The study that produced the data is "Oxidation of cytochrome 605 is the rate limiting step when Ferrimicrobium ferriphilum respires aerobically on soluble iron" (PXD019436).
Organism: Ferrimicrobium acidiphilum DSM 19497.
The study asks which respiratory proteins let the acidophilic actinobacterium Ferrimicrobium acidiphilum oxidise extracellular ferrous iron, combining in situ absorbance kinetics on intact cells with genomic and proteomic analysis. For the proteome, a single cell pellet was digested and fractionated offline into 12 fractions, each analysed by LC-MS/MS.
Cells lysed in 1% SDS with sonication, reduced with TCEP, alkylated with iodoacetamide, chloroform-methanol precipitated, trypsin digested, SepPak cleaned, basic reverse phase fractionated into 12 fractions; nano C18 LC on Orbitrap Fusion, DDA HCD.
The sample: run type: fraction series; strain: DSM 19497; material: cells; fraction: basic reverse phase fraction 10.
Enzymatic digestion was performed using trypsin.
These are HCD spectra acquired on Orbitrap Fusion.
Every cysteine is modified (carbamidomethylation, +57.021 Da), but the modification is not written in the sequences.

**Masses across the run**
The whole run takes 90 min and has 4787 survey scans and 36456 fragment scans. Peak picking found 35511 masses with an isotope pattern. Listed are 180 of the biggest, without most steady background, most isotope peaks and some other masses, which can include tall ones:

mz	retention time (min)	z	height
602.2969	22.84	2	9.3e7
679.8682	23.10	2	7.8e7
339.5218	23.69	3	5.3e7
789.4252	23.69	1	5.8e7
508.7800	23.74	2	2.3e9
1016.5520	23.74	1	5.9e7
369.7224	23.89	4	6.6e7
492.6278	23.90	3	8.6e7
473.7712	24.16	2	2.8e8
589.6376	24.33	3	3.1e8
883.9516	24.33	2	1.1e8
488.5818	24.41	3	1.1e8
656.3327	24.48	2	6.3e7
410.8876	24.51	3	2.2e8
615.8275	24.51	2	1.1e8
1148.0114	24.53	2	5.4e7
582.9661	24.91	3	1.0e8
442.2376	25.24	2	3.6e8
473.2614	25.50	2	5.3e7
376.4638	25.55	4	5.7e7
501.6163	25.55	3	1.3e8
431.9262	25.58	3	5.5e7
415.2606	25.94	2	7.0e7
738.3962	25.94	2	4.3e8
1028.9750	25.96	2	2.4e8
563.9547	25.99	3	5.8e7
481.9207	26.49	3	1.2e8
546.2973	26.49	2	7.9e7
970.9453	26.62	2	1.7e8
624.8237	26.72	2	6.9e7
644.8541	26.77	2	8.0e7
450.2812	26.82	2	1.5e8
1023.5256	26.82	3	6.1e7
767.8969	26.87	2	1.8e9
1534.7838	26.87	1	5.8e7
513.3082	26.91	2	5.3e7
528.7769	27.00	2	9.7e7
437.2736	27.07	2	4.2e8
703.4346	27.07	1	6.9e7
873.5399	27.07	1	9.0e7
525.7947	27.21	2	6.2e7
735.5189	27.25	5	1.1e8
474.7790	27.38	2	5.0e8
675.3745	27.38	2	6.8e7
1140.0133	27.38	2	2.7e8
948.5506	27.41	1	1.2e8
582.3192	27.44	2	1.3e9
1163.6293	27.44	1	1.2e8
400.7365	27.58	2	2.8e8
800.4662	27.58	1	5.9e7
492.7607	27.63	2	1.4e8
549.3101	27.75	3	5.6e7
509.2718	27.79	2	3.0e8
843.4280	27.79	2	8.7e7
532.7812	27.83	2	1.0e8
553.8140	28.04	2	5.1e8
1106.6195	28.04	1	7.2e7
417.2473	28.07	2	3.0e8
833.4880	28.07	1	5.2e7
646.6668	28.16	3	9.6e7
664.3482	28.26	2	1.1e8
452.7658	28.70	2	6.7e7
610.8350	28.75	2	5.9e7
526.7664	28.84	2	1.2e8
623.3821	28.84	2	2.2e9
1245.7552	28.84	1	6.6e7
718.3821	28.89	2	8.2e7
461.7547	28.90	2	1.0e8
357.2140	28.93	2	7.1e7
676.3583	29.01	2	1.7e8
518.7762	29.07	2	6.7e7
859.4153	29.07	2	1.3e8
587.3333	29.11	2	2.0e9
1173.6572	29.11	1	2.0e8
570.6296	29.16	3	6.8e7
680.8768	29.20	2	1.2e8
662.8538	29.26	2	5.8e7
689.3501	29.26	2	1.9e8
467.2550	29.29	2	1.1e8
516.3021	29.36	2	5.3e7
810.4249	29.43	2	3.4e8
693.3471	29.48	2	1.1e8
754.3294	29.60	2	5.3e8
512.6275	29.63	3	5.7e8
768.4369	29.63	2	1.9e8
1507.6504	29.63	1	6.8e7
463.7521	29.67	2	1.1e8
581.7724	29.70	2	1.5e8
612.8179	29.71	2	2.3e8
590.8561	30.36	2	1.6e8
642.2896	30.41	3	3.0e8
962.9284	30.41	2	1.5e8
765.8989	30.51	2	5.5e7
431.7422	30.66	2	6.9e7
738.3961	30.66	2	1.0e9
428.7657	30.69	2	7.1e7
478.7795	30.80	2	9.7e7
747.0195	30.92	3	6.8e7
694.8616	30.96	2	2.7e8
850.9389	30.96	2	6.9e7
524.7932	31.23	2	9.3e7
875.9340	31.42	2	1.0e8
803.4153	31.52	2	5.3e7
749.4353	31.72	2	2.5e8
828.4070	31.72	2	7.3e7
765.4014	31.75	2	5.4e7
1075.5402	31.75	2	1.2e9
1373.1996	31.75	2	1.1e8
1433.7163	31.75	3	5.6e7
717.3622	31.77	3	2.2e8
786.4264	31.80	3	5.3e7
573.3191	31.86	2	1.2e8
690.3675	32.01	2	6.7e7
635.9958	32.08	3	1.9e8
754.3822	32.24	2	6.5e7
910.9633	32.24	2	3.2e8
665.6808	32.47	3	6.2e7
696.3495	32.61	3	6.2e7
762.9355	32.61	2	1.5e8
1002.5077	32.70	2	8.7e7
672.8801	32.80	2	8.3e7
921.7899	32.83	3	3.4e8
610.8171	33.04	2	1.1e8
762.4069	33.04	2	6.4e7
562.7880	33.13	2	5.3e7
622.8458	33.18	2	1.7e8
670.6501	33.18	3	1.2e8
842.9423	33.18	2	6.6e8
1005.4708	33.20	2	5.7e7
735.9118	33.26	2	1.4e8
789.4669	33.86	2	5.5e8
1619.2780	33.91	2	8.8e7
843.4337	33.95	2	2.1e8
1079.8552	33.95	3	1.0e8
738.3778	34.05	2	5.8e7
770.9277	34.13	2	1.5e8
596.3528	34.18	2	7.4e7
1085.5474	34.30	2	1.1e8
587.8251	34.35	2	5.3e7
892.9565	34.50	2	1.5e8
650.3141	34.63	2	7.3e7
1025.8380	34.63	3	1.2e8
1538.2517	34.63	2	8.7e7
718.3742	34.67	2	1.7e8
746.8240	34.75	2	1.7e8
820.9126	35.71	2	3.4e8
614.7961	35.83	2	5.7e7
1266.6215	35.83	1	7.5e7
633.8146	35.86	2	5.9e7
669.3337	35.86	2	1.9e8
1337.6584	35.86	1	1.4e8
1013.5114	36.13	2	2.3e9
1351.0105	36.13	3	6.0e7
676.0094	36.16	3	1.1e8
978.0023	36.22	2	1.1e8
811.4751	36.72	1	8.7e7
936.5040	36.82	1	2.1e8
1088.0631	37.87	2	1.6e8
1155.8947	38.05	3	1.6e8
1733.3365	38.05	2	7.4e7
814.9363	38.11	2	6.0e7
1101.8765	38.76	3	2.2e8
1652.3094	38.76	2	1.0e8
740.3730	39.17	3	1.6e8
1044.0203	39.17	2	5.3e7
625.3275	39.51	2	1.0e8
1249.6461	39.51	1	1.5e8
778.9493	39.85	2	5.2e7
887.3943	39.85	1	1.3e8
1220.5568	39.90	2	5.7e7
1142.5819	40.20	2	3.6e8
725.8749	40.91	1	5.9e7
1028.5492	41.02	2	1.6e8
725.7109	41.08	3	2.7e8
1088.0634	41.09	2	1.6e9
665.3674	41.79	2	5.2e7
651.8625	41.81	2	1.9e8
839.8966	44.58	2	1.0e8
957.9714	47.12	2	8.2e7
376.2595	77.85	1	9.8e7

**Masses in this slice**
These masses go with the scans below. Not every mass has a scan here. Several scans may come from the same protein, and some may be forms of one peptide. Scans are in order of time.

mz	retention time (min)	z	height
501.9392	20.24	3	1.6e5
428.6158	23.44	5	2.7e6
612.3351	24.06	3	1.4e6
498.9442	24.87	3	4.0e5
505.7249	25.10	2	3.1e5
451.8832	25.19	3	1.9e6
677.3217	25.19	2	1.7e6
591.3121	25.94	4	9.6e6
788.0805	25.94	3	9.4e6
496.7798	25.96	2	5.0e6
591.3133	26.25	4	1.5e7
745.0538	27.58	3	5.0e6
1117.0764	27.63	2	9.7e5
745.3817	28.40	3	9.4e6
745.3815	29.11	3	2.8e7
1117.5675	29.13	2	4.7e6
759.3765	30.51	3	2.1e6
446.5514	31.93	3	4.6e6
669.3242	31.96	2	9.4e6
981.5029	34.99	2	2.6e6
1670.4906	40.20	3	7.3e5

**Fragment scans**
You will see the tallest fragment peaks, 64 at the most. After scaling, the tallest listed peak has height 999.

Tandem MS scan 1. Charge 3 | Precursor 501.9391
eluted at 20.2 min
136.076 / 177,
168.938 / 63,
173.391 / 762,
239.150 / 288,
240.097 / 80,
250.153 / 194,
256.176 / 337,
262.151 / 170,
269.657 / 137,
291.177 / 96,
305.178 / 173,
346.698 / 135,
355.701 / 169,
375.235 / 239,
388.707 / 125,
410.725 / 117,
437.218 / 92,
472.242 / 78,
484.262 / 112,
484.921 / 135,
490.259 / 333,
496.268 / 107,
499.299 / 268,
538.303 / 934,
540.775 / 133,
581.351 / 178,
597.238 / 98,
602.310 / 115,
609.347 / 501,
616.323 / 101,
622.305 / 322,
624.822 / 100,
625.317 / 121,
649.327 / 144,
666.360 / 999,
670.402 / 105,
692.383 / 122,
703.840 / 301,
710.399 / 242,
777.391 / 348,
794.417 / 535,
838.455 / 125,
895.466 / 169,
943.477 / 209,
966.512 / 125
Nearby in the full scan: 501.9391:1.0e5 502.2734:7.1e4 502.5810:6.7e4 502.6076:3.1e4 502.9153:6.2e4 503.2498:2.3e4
Possible identities:
1. VRPGQATQQYLSR, near certain, 99%
Fragment ions:
136.08 → immonium Y
239.15 → b2-NH3
256.18 → b2
262.15 → y2
269.66 → b5^2
305.18 → b6^2
346.70 → b7-H2O^2
355.70 → b7^2
375.24 → y3
388.71 → y6-H2O^2
410.73 → b8-H2O^2
496.27 → parent-NH3^3
581.35 → a6
609.35 → b6
624.82 → y11^2
649.33 → y5-NH3
666.36 → y5
692.38 → b7-H2O
710.40 → b7
777.39 → y6-NH3
794.42 → y6
838.46 → b8
895.47 → y7
966.51 → b9

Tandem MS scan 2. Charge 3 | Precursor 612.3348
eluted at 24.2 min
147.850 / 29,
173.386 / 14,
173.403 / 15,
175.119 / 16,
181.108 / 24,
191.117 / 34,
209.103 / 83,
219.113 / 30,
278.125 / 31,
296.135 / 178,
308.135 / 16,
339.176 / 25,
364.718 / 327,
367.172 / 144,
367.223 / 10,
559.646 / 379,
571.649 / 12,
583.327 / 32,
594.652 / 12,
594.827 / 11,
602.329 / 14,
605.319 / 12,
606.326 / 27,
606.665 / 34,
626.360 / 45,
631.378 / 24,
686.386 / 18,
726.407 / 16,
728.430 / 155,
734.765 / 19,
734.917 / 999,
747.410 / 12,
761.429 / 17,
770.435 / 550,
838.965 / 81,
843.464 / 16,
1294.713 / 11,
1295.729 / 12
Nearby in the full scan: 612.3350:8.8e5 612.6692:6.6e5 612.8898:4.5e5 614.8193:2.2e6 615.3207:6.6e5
Possible identities:
1. SAHAPALLYREPPSAVR, very likely, 90%
Fragment ions:
175.12 → y1
181.11 → int AH-CO
209.10 → int AH
278.13 → b3-H2O
296.14 → b3
339.18 → a4
367.17 → b4
559.65 → y15^3
583.33 → y16^3
605.32 → b11^2
606.33 → parent-H2O^3
606.67 → parent-H2O^3 13C
626.36 → y6
686.39 → y12^2
726.41 → y13-NH3^2
734.92 → y13^2
761.43 → b8
770.44 → y14^2
838.97 → y15^2

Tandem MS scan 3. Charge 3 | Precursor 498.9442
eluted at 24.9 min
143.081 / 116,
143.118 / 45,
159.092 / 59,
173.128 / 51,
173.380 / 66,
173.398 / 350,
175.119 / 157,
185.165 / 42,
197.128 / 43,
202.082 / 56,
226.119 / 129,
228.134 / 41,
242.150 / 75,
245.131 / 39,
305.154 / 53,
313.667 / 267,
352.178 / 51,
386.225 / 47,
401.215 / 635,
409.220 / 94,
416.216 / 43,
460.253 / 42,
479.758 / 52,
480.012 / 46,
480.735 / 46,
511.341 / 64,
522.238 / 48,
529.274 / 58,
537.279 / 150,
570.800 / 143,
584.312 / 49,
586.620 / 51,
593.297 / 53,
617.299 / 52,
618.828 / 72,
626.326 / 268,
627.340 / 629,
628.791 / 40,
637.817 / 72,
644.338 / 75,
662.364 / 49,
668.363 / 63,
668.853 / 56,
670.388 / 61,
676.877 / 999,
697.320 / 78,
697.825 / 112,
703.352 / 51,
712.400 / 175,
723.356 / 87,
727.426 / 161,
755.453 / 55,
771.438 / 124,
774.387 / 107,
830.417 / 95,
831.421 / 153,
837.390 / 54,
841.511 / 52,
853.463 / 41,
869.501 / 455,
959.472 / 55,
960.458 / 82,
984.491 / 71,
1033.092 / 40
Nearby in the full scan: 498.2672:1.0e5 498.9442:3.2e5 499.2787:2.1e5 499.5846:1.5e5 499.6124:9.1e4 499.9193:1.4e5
Possible identities:
1. AAVLRPFNPQPER, near certain, 99%
Fragment ions:
143.08 → b2
175.12 → y1
226.12 → int PQ
242.15 → b3
245.13 → int PF
305.15 → y5-NH3^2
313.67 → y5^2
401.22 → y3
511.34 → b5
529.27 → y4
570.80 → y9^2
618.83 → y10-NH3^2
626.33 → y5
627.34 → y10^2
668.36 → y11-NH3^2
676.88 → y11^2
712.40 → y12^2
755.45 → b7
841.51 → a8
869.50 → b8
984.49 → y8
Likely interfering peptide: TGRPYQAWQAYR (3+), giving y3 409.22, y4 537.28, b6 703.35, y5 723.36, b7 774.39

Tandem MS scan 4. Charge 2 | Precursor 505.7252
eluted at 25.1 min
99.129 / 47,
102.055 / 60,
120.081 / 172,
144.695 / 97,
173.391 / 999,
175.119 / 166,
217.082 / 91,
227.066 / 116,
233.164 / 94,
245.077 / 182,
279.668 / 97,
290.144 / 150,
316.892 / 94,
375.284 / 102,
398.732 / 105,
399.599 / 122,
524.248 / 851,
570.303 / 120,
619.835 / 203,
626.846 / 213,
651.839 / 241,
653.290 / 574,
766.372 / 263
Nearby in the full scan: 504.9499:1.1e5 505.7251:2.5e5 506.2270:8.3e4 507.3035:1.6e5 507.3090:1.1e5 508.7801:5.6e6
Possible identities:
1. EDLESFDR, near certain, 99%
Fragment ions:
102.06 → a1
120.08 → immonium F
175.12 → y1
217.08 → a2
227.07 → b2-H2O
245.08 → b2
290.14 → y2
524.25 → y4
653.29 → y5
766.37 → y6

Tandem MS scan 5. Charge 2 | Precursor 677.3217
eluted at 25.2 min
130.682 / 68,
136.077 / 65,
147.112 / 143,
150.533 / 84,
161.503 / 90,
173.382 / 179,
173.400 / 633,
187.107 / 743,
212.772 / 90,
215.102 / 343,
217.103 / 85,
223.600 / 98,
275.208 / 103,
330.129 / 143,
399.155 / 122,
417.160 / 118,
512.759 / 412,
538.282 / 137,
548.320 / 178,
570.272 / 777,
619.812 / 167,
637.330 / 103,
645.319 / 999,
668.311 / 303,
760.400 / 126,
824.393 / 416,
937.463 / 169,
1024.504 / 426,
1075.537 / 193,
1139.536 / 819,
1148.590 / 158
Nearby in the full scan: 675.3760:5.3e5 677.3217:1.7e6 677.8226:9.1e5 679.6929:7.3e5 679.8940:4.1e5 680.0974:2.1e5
Possible identities:
1. DVDSLM(ox)ESWKK, near certain, 99%
Fragment ions:
147.11 → y1
187.11 → a2
215.10 → b2
275.21 → y2
330.13 → b3
399.16 → b4-H2O
417.16 → b4
512.76 → y8^2
548.32 → y4
570.27 → y9^2
619.81 → y10^2
645.32 → parent-CH4SO^2
668.31 → parent-H2O^2
760.40 → y6-CH4SO
824.39 → y6
1024.50 → y8
1075.54 → y9-CH4SO
1139.54 → y9

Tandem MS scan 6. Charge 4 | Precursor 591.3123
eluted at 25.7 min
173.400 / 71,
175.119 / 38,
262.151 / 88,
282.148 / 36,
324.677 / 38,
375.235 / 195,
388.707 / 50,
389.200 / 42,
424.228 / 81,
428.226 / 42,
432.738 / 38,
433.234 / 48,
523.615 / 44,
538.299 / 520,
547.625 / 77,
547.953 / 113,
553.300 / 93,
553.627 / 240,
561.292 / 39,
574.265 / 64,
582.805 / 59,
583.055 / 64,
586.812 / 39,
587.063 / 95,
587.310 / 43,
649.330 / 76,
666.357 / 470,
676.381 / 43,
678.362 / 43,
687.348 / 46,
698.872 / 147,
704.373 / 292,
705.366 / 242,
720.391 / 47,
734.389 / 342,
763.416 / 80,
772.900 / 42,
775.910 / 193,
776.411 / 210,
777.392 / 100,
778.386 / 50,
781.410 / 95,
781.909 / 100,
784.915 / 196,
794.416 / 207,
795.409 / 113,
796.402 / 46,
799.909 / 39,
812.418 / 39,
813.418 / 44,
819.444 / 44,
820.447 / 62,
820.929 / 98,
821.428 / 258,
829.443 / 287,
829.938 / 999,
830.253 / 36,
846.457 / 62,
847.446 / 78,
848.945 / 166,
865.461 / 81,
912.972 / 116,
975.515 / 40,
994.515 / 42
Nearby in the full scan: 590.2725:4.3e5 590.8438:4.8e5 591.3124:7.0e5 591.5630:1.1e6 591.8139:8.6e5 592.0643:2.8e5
Relative to scan 1, this peptide measures about 858.42 Da heavier. The peaks in common include scan 1's y2, y3, y5 and y6. Shifted by that mass, divided by the ion's charge: that scan's b5^2 to 698.87 (b13^2 here), b6^2 to 734.39 (b14^2 here), b7^2 to 784.92 (b15^2 here).
Possible identities:
1. KQNGYIPGVRPGQ(deam)ATQQYLSR, very likely, 90%
Fragment ions:
175.12 → y1
262.15 → y2
324.68 → y5-H2O^2
375.24 → y3
388.71 → y6-H2O^2
389.20 → y6-NH3^2
428.23 → b4
523.62 → b15^3
538.30 → y4
553.63 → y15^3
574.27 → b5-NH3
586.81 → parent-H2O^4
587.06 → parent-H2O^4 13C
587.31 → parent-H2O^4 13C2
649.33 → y5-NH3
666.36 → y5
676.38 → a6
687.35 → b6-NH3
698.87 → b13^2
704.37 → b6
734.39 → b14^2
772.90 → y14-NH3^2
775.91 → b15-H2O^2
776.41 → y6-H2O
777.39 → y6-NH3
781.41 → y14^2
781.91 → y14^2 13C
784.92 → b15^2
794.42 → y6
820.93 → y15-H2O^2
821.43 → y15-NH3^2
829.94 → y15^2
848.95 → b16^2
912.97 → b17^2

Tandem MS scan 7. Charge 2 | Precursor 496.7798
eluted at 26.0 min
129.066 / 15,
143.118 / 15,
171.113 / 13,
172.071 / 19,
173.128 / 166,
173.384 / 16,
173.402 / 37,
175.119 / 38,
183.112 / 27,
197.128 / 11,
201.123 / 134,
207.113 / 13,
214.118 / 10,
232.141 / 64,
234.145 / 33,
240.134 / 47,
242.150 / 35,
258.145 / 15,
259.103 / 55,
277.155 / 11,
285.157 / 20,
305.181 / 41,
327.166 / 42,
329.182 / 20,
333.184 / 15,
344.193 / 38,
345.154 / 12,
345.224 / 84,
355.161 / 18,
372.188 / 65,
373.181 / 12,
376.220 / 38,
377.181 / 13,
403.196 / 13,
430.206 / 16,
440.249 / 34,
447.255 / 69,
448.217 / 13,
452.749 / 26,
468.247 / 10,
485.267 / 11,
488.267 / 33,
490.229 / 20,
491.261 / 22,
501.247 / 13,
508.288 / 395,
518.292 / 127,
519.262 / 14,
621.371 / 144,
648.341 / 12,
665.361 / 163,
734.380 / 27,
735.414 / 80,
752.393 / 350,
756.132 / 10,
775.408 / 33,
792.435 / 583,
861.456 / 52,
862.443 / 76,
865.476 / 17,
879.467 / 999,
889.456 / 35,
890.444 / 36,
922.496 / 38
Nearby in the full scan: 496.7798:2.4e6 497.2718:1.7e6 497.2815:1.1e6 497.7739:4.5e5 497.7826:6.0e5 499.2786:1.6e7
Possible identities:
1. ISGNIYLGR, near certain, 99%
Fragment ions:
143.12 → int LG-CO
171.11 → int LG
172.07 → int GN
173.13 → a2
175.12 → y1
183.11 → b2-H2O
201.12 → b2
232.14 → y2
240.13 → b3-H2O
258.15 → b3
259.10 → int SGN
277.16 → int IY
285.16 → int GNI
344.19 → a4
345.22 → y3
355.16 → b4-NH3
372.19 → b4
448.22 → int GNIY
468.25 → b5-NH3
485.27 → b5
488.27 → parent-NH3^2
491.26 → y4-NH3
508.29 → y4
621.37 → y5
648.34 → b6
735.41 → y6
775.41 → y7-NH3
792.44 → y7
861.46 → y8-H2O
862.44 → y8-NH3
879.47 → y8

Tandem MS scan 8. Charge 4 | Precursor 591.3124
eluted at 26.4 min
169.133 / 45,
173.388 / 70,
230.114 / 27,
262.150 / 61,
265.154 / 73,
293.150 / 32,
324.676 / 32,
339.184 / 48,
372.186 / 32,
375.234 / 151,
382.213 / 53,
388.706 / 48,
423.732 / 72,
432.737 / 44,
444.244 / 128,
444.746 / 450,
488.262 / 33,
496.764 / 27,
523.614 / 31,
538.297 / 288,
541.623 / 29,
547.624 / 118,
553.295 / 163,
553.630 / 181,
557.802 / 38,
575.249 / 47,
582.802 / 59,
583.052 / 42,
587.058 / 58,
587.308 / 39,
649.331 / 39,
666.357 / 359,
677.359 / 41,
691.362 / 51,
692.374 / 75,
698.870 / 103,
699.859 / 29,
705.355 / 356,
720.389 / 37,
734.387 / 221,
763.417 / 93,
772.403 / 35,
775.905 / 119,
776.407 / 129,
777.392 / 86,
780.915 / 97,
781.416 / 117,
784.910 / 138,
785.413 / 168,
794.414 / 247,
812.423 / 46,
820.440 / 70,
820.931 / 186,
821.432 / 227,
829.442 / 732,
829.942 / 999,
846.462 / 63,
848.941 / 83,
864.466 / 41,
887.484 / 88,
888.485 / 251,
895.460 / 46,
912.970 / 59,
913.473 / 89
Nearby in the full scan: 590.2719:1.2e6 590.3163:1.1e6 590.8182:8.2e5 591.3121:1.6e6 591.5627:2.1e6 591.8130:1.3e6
The same precursor as scan 6. A modification may sit on another residue here, which would move the fragments between the two sites. The peaks in common include scan 6's b15^3, b16^2, b17^2, y2, y3, y4, y5 and y6.
Possible identities:
1. KQN(deam)GYIPGVRPGQATQQYLSR, likely, 80%
2. KQ(deam)NGYIPGVRPGQATQQYLSR, long shot, 20%
Fragment ions, taking the likeliest candidate:
230.11 → int TQ
262.15 → y2
324.68 → y5-H2O^2
372.19 → b3
375.23 → y3
388.71 → y6-H2O^2
523.61 → b15^3
538.30 → y4
553.30 → y15^3
553.63 → y15^3 13C
557.80 → b10^2
575.25 → b5-NH3
587.06 → parent-NH3^4
587.31 → parent-NH3^4 13C
649.33 → y5-NH3
666.36 → y5
677.36 → a6
698.87 → b13^2
705.36 → b6
734.39 → b14^2
772.40 → y14-NH3^2
775.91 → b15-H2O^2
776.41 → y6-H2O
777.39 → y6-NH3
780.92 → y14^2
781.42 → y14^2 13C
784.91 → b15^2
785.41 → b15^2 13C
794.41 → y6
820.44 → y15-H2O^2
820.93 → y15-NH3^2
821.43 → y15-NH3^2 13C
829.44 → y15^2
829.94 → y15^2 13C
848.94 → b16^2
895.46 → y7
912.97 → b17^2
913.47 → b17^2 13C

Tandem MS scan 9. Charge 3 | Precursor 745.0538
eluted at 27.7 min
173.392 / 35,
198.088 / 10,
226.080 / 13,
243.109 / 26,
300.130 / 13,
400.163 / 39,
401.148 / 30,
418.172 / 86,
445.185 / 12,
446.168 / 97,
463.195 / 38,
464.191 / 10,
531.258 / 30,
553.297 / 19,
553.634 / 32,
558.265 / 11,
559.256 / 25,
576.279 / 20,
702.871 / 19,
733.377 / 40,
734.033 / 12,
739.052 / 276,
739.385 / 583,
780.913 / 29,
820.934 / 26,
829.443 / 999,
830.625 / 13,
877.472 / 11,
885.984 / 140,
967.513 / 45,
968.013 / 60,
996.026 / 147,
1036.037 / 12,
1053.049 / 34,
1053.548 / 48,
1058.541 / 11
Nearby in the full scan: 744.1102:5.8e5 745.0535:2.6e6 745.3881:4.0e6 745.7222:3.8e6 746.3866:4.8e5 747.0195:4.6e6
Possible identities:
1. QNGYIPGVRPGQATQQYLSR, very likely, 90%
Fragment ions:
226.08 → b2-NH3
243.11 → b2
300.13 → b3
445.19 → b4-H2O
446.17 → b4-NH3
463.20 → b4
558.27 → b5-H2O
559.26 → b5-NH3
576.28 → b5
702.87 → y12^2
739.05 → parent-H2O^3
739.39 → parent-NH3^3
780.91 → y14^2
820.93 → y15-NH3^2
829.44 → y15^2
877.47 → y16-NH3^2
885.98 → y16^2
967.51 → y17^2
968.01 → y17^2 13C
996.03 → y18^2
1053.05 → y19^2
1053.55 → y19^2 13C

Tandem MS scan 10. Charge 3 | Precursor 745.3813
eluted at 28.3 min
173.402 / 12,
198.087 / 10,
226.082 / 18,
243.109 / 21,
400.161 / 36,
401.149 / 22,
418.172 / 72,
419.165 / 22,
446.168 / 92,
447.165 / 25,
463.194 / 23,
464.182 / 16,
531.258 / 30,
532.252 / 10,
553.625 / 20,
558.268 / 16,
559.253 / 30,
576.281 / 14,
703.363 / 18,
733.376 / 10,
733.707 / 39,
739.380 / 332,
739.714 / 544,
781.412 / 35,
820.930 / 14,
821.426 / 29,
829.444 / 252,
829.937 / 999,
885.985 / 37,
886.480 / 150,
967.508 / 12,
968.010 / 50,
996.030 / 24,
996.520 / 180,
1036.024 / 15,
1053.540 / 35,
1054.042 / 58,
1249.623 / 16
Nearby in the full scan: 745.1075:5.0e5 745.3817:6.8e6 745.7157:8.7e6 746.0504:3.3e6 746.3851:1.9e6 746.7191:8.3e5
Possible identities:
1. QNGYIPGVRPGQ(deam)ATQQYLSR, long shot, 30%
2. QNGYIPGVRPGQATQQ(deam)YLSR, long shot, 30%
3. QNGYIPGVRPGQATQ(deam)QYLSR, long shot, 30%
Fragment ions, taking the likeliest candidate:
226.08 → b2-NH3
243.11 → b2
446.17 → b4-NH3
463.19 → b4
558.27 → b5-H2O
559.25 → b5-NH3
576.28 → b5
703.36 → y12^2
739.38 → parent-H2O^3
739.71 → parent-NH3^3
781.41 → y14^2
820.93 → y15-H2O^2
821.43 → y15-NH3^2
829.94 → y15^2
886.48 → y16^2
967.51 → b9-H2O
968.01 → y17^2
996.52 → y18^2
1053.54 → y19^2
1054.04 → y19^2 13C
1249.62 → y11

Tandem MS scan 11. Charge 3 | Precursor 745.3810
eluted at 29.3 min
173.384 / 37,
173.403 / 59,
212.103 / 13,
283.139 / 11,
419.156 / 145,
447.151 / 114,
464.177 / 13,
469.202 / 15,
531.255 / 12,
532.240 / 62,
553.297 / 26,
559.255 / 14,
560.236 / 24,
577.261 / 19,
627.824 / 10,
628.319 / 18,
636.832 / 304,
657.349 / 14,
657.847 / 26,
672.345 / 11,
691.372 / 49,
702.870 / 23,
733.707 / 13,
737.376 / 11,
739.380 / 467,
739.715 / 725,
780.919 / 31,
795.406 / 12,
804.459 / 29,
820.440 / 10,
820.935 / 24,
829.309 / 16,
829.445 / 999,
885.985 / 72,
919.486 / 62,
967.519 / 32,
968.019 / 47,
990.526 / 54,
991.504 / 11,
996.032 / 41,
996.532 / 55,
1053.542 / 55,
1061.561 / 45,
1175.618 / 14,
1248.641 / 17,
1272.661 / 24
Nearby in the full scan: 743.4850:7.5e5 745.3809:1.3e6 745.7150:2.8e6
Compared with scan 9, the neutral mass is about 0.98 Da heavier. Recurring here: scan 9's y12^2, y14^2, y15^2, y16^2, y17^2 and y18^2. Moved by the same mass, divided by the ion's charge: that scan's b4 to 464.18, b5 to 577.26, y19^2 to 1053.54.
Possible identities:
1. QN(deam)GYIPGVRPGQATQQYLSR, very likely, 90%
Fragment ions:
283.14 → int PGQ
447.15 → b4-NH3
464.18 → b4
559.26 → b5-H2O
560.24 → b5-NH3
577.26 → b5
702.87 → y12^2
739.38 → parent-H2O^3
739.72 → parent-NH3^3
780.92 → y14^2
820.44 → y15-H2O^2
820.94 → y15-NH3^2
829.45 → y15^2
885.99 → y16^2
967.52 → y17^2
968.02 → y17^2 13C
996.03 → y18^2
996.53 → y18^2 13C
1053.54 → y19^2
1248.64 → y11

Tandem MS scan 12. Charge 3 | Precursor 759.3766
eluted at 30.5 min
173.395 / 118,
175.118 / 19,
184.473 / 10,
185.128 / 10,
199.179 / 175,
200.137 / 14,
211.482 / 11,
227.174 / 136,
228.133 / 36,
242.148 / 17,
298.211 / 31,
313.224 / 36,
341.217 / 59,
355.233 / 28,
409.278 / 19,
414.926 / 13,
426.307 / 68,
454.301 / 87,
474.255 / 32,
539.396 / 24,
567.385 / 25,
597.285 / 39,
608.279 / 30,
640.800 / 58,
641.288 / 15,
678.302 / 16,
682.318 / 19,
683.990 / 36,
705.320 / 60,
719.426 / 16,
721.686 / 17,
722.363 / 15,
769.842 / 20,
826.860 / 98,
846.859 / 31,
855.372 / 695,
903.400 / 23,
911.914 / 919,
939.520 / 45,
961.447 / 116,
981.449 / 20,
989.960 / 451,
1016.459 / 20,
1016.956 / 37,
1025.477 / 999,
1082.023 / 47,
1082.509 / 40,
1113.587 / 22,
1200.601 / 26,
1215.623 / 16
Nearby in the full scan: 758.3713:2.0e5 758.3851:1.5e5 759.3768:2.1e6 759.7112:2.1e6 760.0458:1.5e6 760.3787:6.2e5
Possible identities:
1. LLAGVLGNEESPREESFASDR, near certain, 99%
Fragment ions:
175.12 → y1
185.13 → int LA
199.18 → a2
227.17 → b2
228.13 → int AGV
242.15 → int LAG
298.21 → b3
341.22 → int LAGV
355.23 → b4
426.31 → a5
454.30 → b5
539.40 → a6
567.39 → b6
597.29 → y10^2
640.80 → y11^2
682.32 → y6
683.99 → y19^3
705.32 → y12^2
721.69 → y20^3
769.84 → y13^2
826.86 → y14^2
846.86 → y15-NH3^2
855.37 → y15^2
903.40 → y16-NH3^2
911.91 → y16^2
961.45 → y17^2
981.45 → y18-NH3^2
989.96 → y18^2
1016.46 → y19-H2O^2
1016.96 → y19-NH3^2
1025.48 → y19^2
1082.02 → y20^2

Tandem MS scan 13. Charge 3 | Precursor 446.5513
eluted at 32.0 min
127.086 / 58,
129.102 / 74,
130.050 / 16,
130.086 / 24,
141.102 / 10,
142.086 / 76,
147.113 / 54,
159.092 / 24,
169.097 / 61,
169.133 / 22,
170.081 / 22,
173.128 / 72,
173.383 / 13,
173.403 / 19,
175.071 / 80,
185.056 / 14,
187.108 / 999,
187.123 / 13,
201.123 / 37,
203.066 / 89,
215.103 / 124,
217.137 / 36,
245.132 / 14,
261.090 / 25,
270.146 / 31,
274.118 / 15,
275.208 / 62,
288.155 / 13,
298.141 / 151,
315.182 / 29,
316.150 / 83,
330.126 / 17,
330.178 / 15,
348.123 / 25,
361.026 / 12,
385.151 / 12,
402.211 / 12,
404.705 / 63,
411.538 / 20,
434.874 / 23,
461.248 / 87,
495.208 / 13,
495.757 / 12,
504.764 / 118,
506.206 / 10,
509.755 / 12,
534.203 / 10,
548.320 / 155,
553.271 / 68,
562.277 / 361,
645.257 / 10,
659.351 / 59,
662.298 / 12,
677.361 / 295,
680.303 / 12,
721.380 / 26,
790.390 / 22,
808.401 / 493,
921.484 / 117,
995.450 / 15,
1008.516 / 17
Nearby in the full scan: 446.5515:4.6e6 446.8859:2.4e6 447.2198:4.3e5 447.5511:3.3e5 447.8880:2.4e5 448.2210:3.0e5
Against scan 5, the neutral mass is about 16.00 Da lighter. Shared peaks include that scan's b2, b3, y1, y2 and y4. Shifted by that mass, divided by the ion's charge: that scan's y6 to 808.40, y8 to 1008.52, y8^2 to 504.76, y9^2 to 562.28.
Possible identities:
1. DVDSLMESWKK, near certain, 99%
Fragment ions:
129.10 → y1-H2O
130.09 → y1-NH3
147.11 → y1
159.09 → immonium W
173.13 → int SL-CO
175.07 → int DS-CO
185.06 → int DS-H2O
187.11 → a2
201.12 → int SL
203.07 → int DS
215.10 → b2
217.14 → int LM-CO
245.13 → int LM
261.09 → int ME
274.12 → int SW
275.21 → y2
298.14 → int DSL-H2O
315.18 → int WK
316.15 → int DSL
330.13 → b3
330.18 → y5-H2O^2
348.12 → int MES
402.21 → int SWK
404.71 → y6^2
461.25 → y7^2
495.76 → y8-H2O^2
504.76 → y8^2
534.20 → int MESW
548.32 → y4
553.27 → y9-H2O^2
562.28 → y9^2
659.35 → y5-H2O
677.36 → y5
790.39 → y6-H2O
808.40 → y6
921.48 → y7
1008.52 → y8

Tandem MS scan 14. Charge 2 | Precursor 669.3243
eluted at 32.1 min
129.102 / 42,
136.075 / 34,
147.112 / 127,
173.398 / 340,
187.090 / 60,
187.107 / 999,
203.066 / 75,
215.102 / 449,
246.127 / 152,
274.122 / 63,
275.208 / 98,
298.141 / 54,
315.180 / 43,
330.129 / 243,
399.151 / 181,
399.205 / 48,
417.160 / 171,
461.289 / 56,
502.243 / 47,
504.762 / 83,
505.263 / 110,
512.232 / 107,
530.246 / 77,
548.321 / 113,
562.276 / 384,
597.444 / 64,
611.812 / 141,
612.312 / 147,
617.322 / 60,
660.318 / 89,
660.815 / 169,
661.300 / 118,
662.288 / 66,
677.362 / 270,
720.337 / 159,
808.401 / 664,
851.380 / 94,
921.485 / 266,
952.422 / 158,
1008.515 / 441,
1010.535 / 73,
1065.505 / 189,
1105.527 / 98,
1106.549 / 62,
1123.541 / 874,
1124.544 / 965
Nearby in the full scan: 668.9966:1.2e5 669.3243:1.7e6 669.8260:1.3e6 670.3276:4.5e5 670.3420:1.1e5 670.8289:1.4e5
Same neutral mass as scan 13, in a different charge state and at about the same time. Shared peaks include that scan's y2, y4, y5, y6, y7, y8, y8^2 and y9^2.
Possible identities:
1. DVDSLMESWKK, near certain, 99%
Fragment ions:
129.10 → y1-H2O
147.11 → y1
187.11 → a2
203.07 → int DS
215.10 → b2
275.21 → y2
315.18 → int WK
330.13 → b3
399.15 → b4-H2O
417.16 → b4
461.29 → y3
504.76 → y8^2
512.23 → b5-H2O
530.25 → b5
548.32 → y4
562.28 → y9^2
611.81 → y10^2
612.31 → y10^2 13C
660.32 → parent-H2O^2
660.82 → parent-NH3^2
677.36 → y5
808.40 → y6
921.49 → y7
1008.52 → y8
1105.53 → y9-H2O
1123.54 → y9
1124.54 → y9 13C

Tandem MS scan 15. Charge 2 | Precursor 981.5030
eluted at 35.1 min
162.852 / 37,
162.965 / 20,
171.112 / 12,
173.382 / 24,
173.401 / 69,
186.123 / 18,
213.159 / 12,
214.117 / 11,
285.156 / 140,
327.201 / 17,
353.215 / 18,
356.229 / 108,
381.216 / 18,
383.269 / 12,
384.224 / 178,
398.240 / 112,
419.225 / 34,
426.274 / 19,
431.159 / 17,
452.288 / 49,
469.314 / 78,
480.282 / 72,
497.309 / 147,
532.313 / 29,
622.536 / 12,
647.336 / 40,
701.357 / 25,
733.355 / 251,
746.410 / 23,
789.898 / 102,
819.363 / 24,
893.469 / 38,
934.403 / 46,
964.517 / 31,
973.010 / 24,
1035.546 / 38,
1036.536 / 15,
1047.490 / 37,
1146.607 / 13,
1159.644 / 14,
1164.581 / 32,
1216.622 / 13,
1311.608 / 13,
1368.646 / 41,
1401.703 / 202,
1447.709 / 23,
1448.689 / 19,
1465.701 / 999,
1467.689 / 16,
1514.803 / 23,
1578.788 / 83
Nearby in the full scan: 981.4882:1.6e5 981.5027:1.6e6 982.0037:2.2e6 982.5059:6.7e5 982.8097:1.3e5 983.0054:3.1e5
Possible identities:
1. VANVLPGM(ox)EAAFVDIGTNK, near certain, 99%
Fragment ions:
171.11 → b2
186.12 → int NV-CO
213.16 → int VL
214.12 → int NV
285.16 → b3
327.20 → int NVL
356.23 → a4
384.22 → b4
398.24 → int ANVL
419.23 → y4
431.16 → int PGM(ox)E
469.31 → a5
480.28 → b5-NH3
497.31 → b5
532.31 → y5
647.34 → y6
701.36 → y14-CH4SO^2
733.36 → y14^2
746.41 → y7
789.90 → y15^2
893.47 → y8
964.52 → y9
1035.55 → y10
1164.58 → y11
1216.62 → b12
1311.61 → y12
1368.65 → y13
1401.70 → y14-CH4SO
1447.71 → y14-H2O
1448.69 → y14-NH3
1465.70 → y14
1578.79 → y15

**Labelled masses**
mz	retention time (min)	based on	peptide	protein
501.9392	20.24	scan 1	VRPGQATQQYLSR	secY
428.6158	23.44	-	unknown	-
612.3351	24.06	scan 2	SAHAPALLYREPPSAVR	rng
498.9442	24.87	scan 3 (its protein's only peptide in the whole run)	AAVLRPFNPQPER	sepF (rests on one peptide)
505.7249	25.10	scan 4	EDLESFDR	rng
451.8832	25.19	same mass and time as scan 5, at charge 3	DVDSLM(ox)ESWKK	rng
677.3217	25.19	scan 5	DVDSLM(ox)ESWKK	rng
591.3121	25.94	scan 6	KQNGYIPGVRPGQ(deam)ATQQYLSR	secY
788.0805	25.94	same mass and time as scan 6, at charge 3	KQNGYIPGVRPGQ(deam)ATQQYLSR	secY
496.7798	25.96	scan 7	ISGNIYLGR	rng
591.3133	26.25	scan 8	KQN(deam)GYIPGVRPGQATQQYLSR (site uncertain)	secY
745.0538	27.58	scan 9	QNGYIPGVRPGQATQQYLSR	secY
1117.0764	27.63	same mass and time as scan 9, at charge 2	QNGYIPGVRPGQATQQYLSR	secY
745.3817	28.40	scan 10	QNGYIPGVRPGQ(deam)ATQQYLSR (site uncertain)	secY
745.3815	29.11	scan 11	QN(deam)GYIPGVRPGQATQQYLSR	secY
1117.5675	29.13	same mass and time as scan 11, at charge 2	QN(deam)GYIPGVRPGQATQQYLSR	secY
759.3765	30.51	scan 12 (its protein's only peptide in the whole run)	LLAGVLGNEESPREESFASDR	trmD (rests on one peptide)
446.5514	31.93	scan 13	DVDSLMESWKK	rng
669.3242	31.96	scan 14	DVDSLMESWKK	rng
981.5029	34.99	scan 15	VANVLPGM(ox)EAAFVDIGTNK	rng
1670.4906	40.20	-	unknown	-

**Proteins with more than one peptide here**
- Scans 1, 6, 8, 9, 10 and 11: 3 peptides of Protein translocase subunit SecY (secY, A0A0D8FYR4). These scans cover residues 344-364 of its 431 residues.
- Scans 2, 4, 5, 7, 13, 14 and 15: 5 peptides of Ribonuclease G (rng, A0A0D8FY37). These scans cover residues 139-166, 180-187, 282-292 and 299-315 of its 521 residues.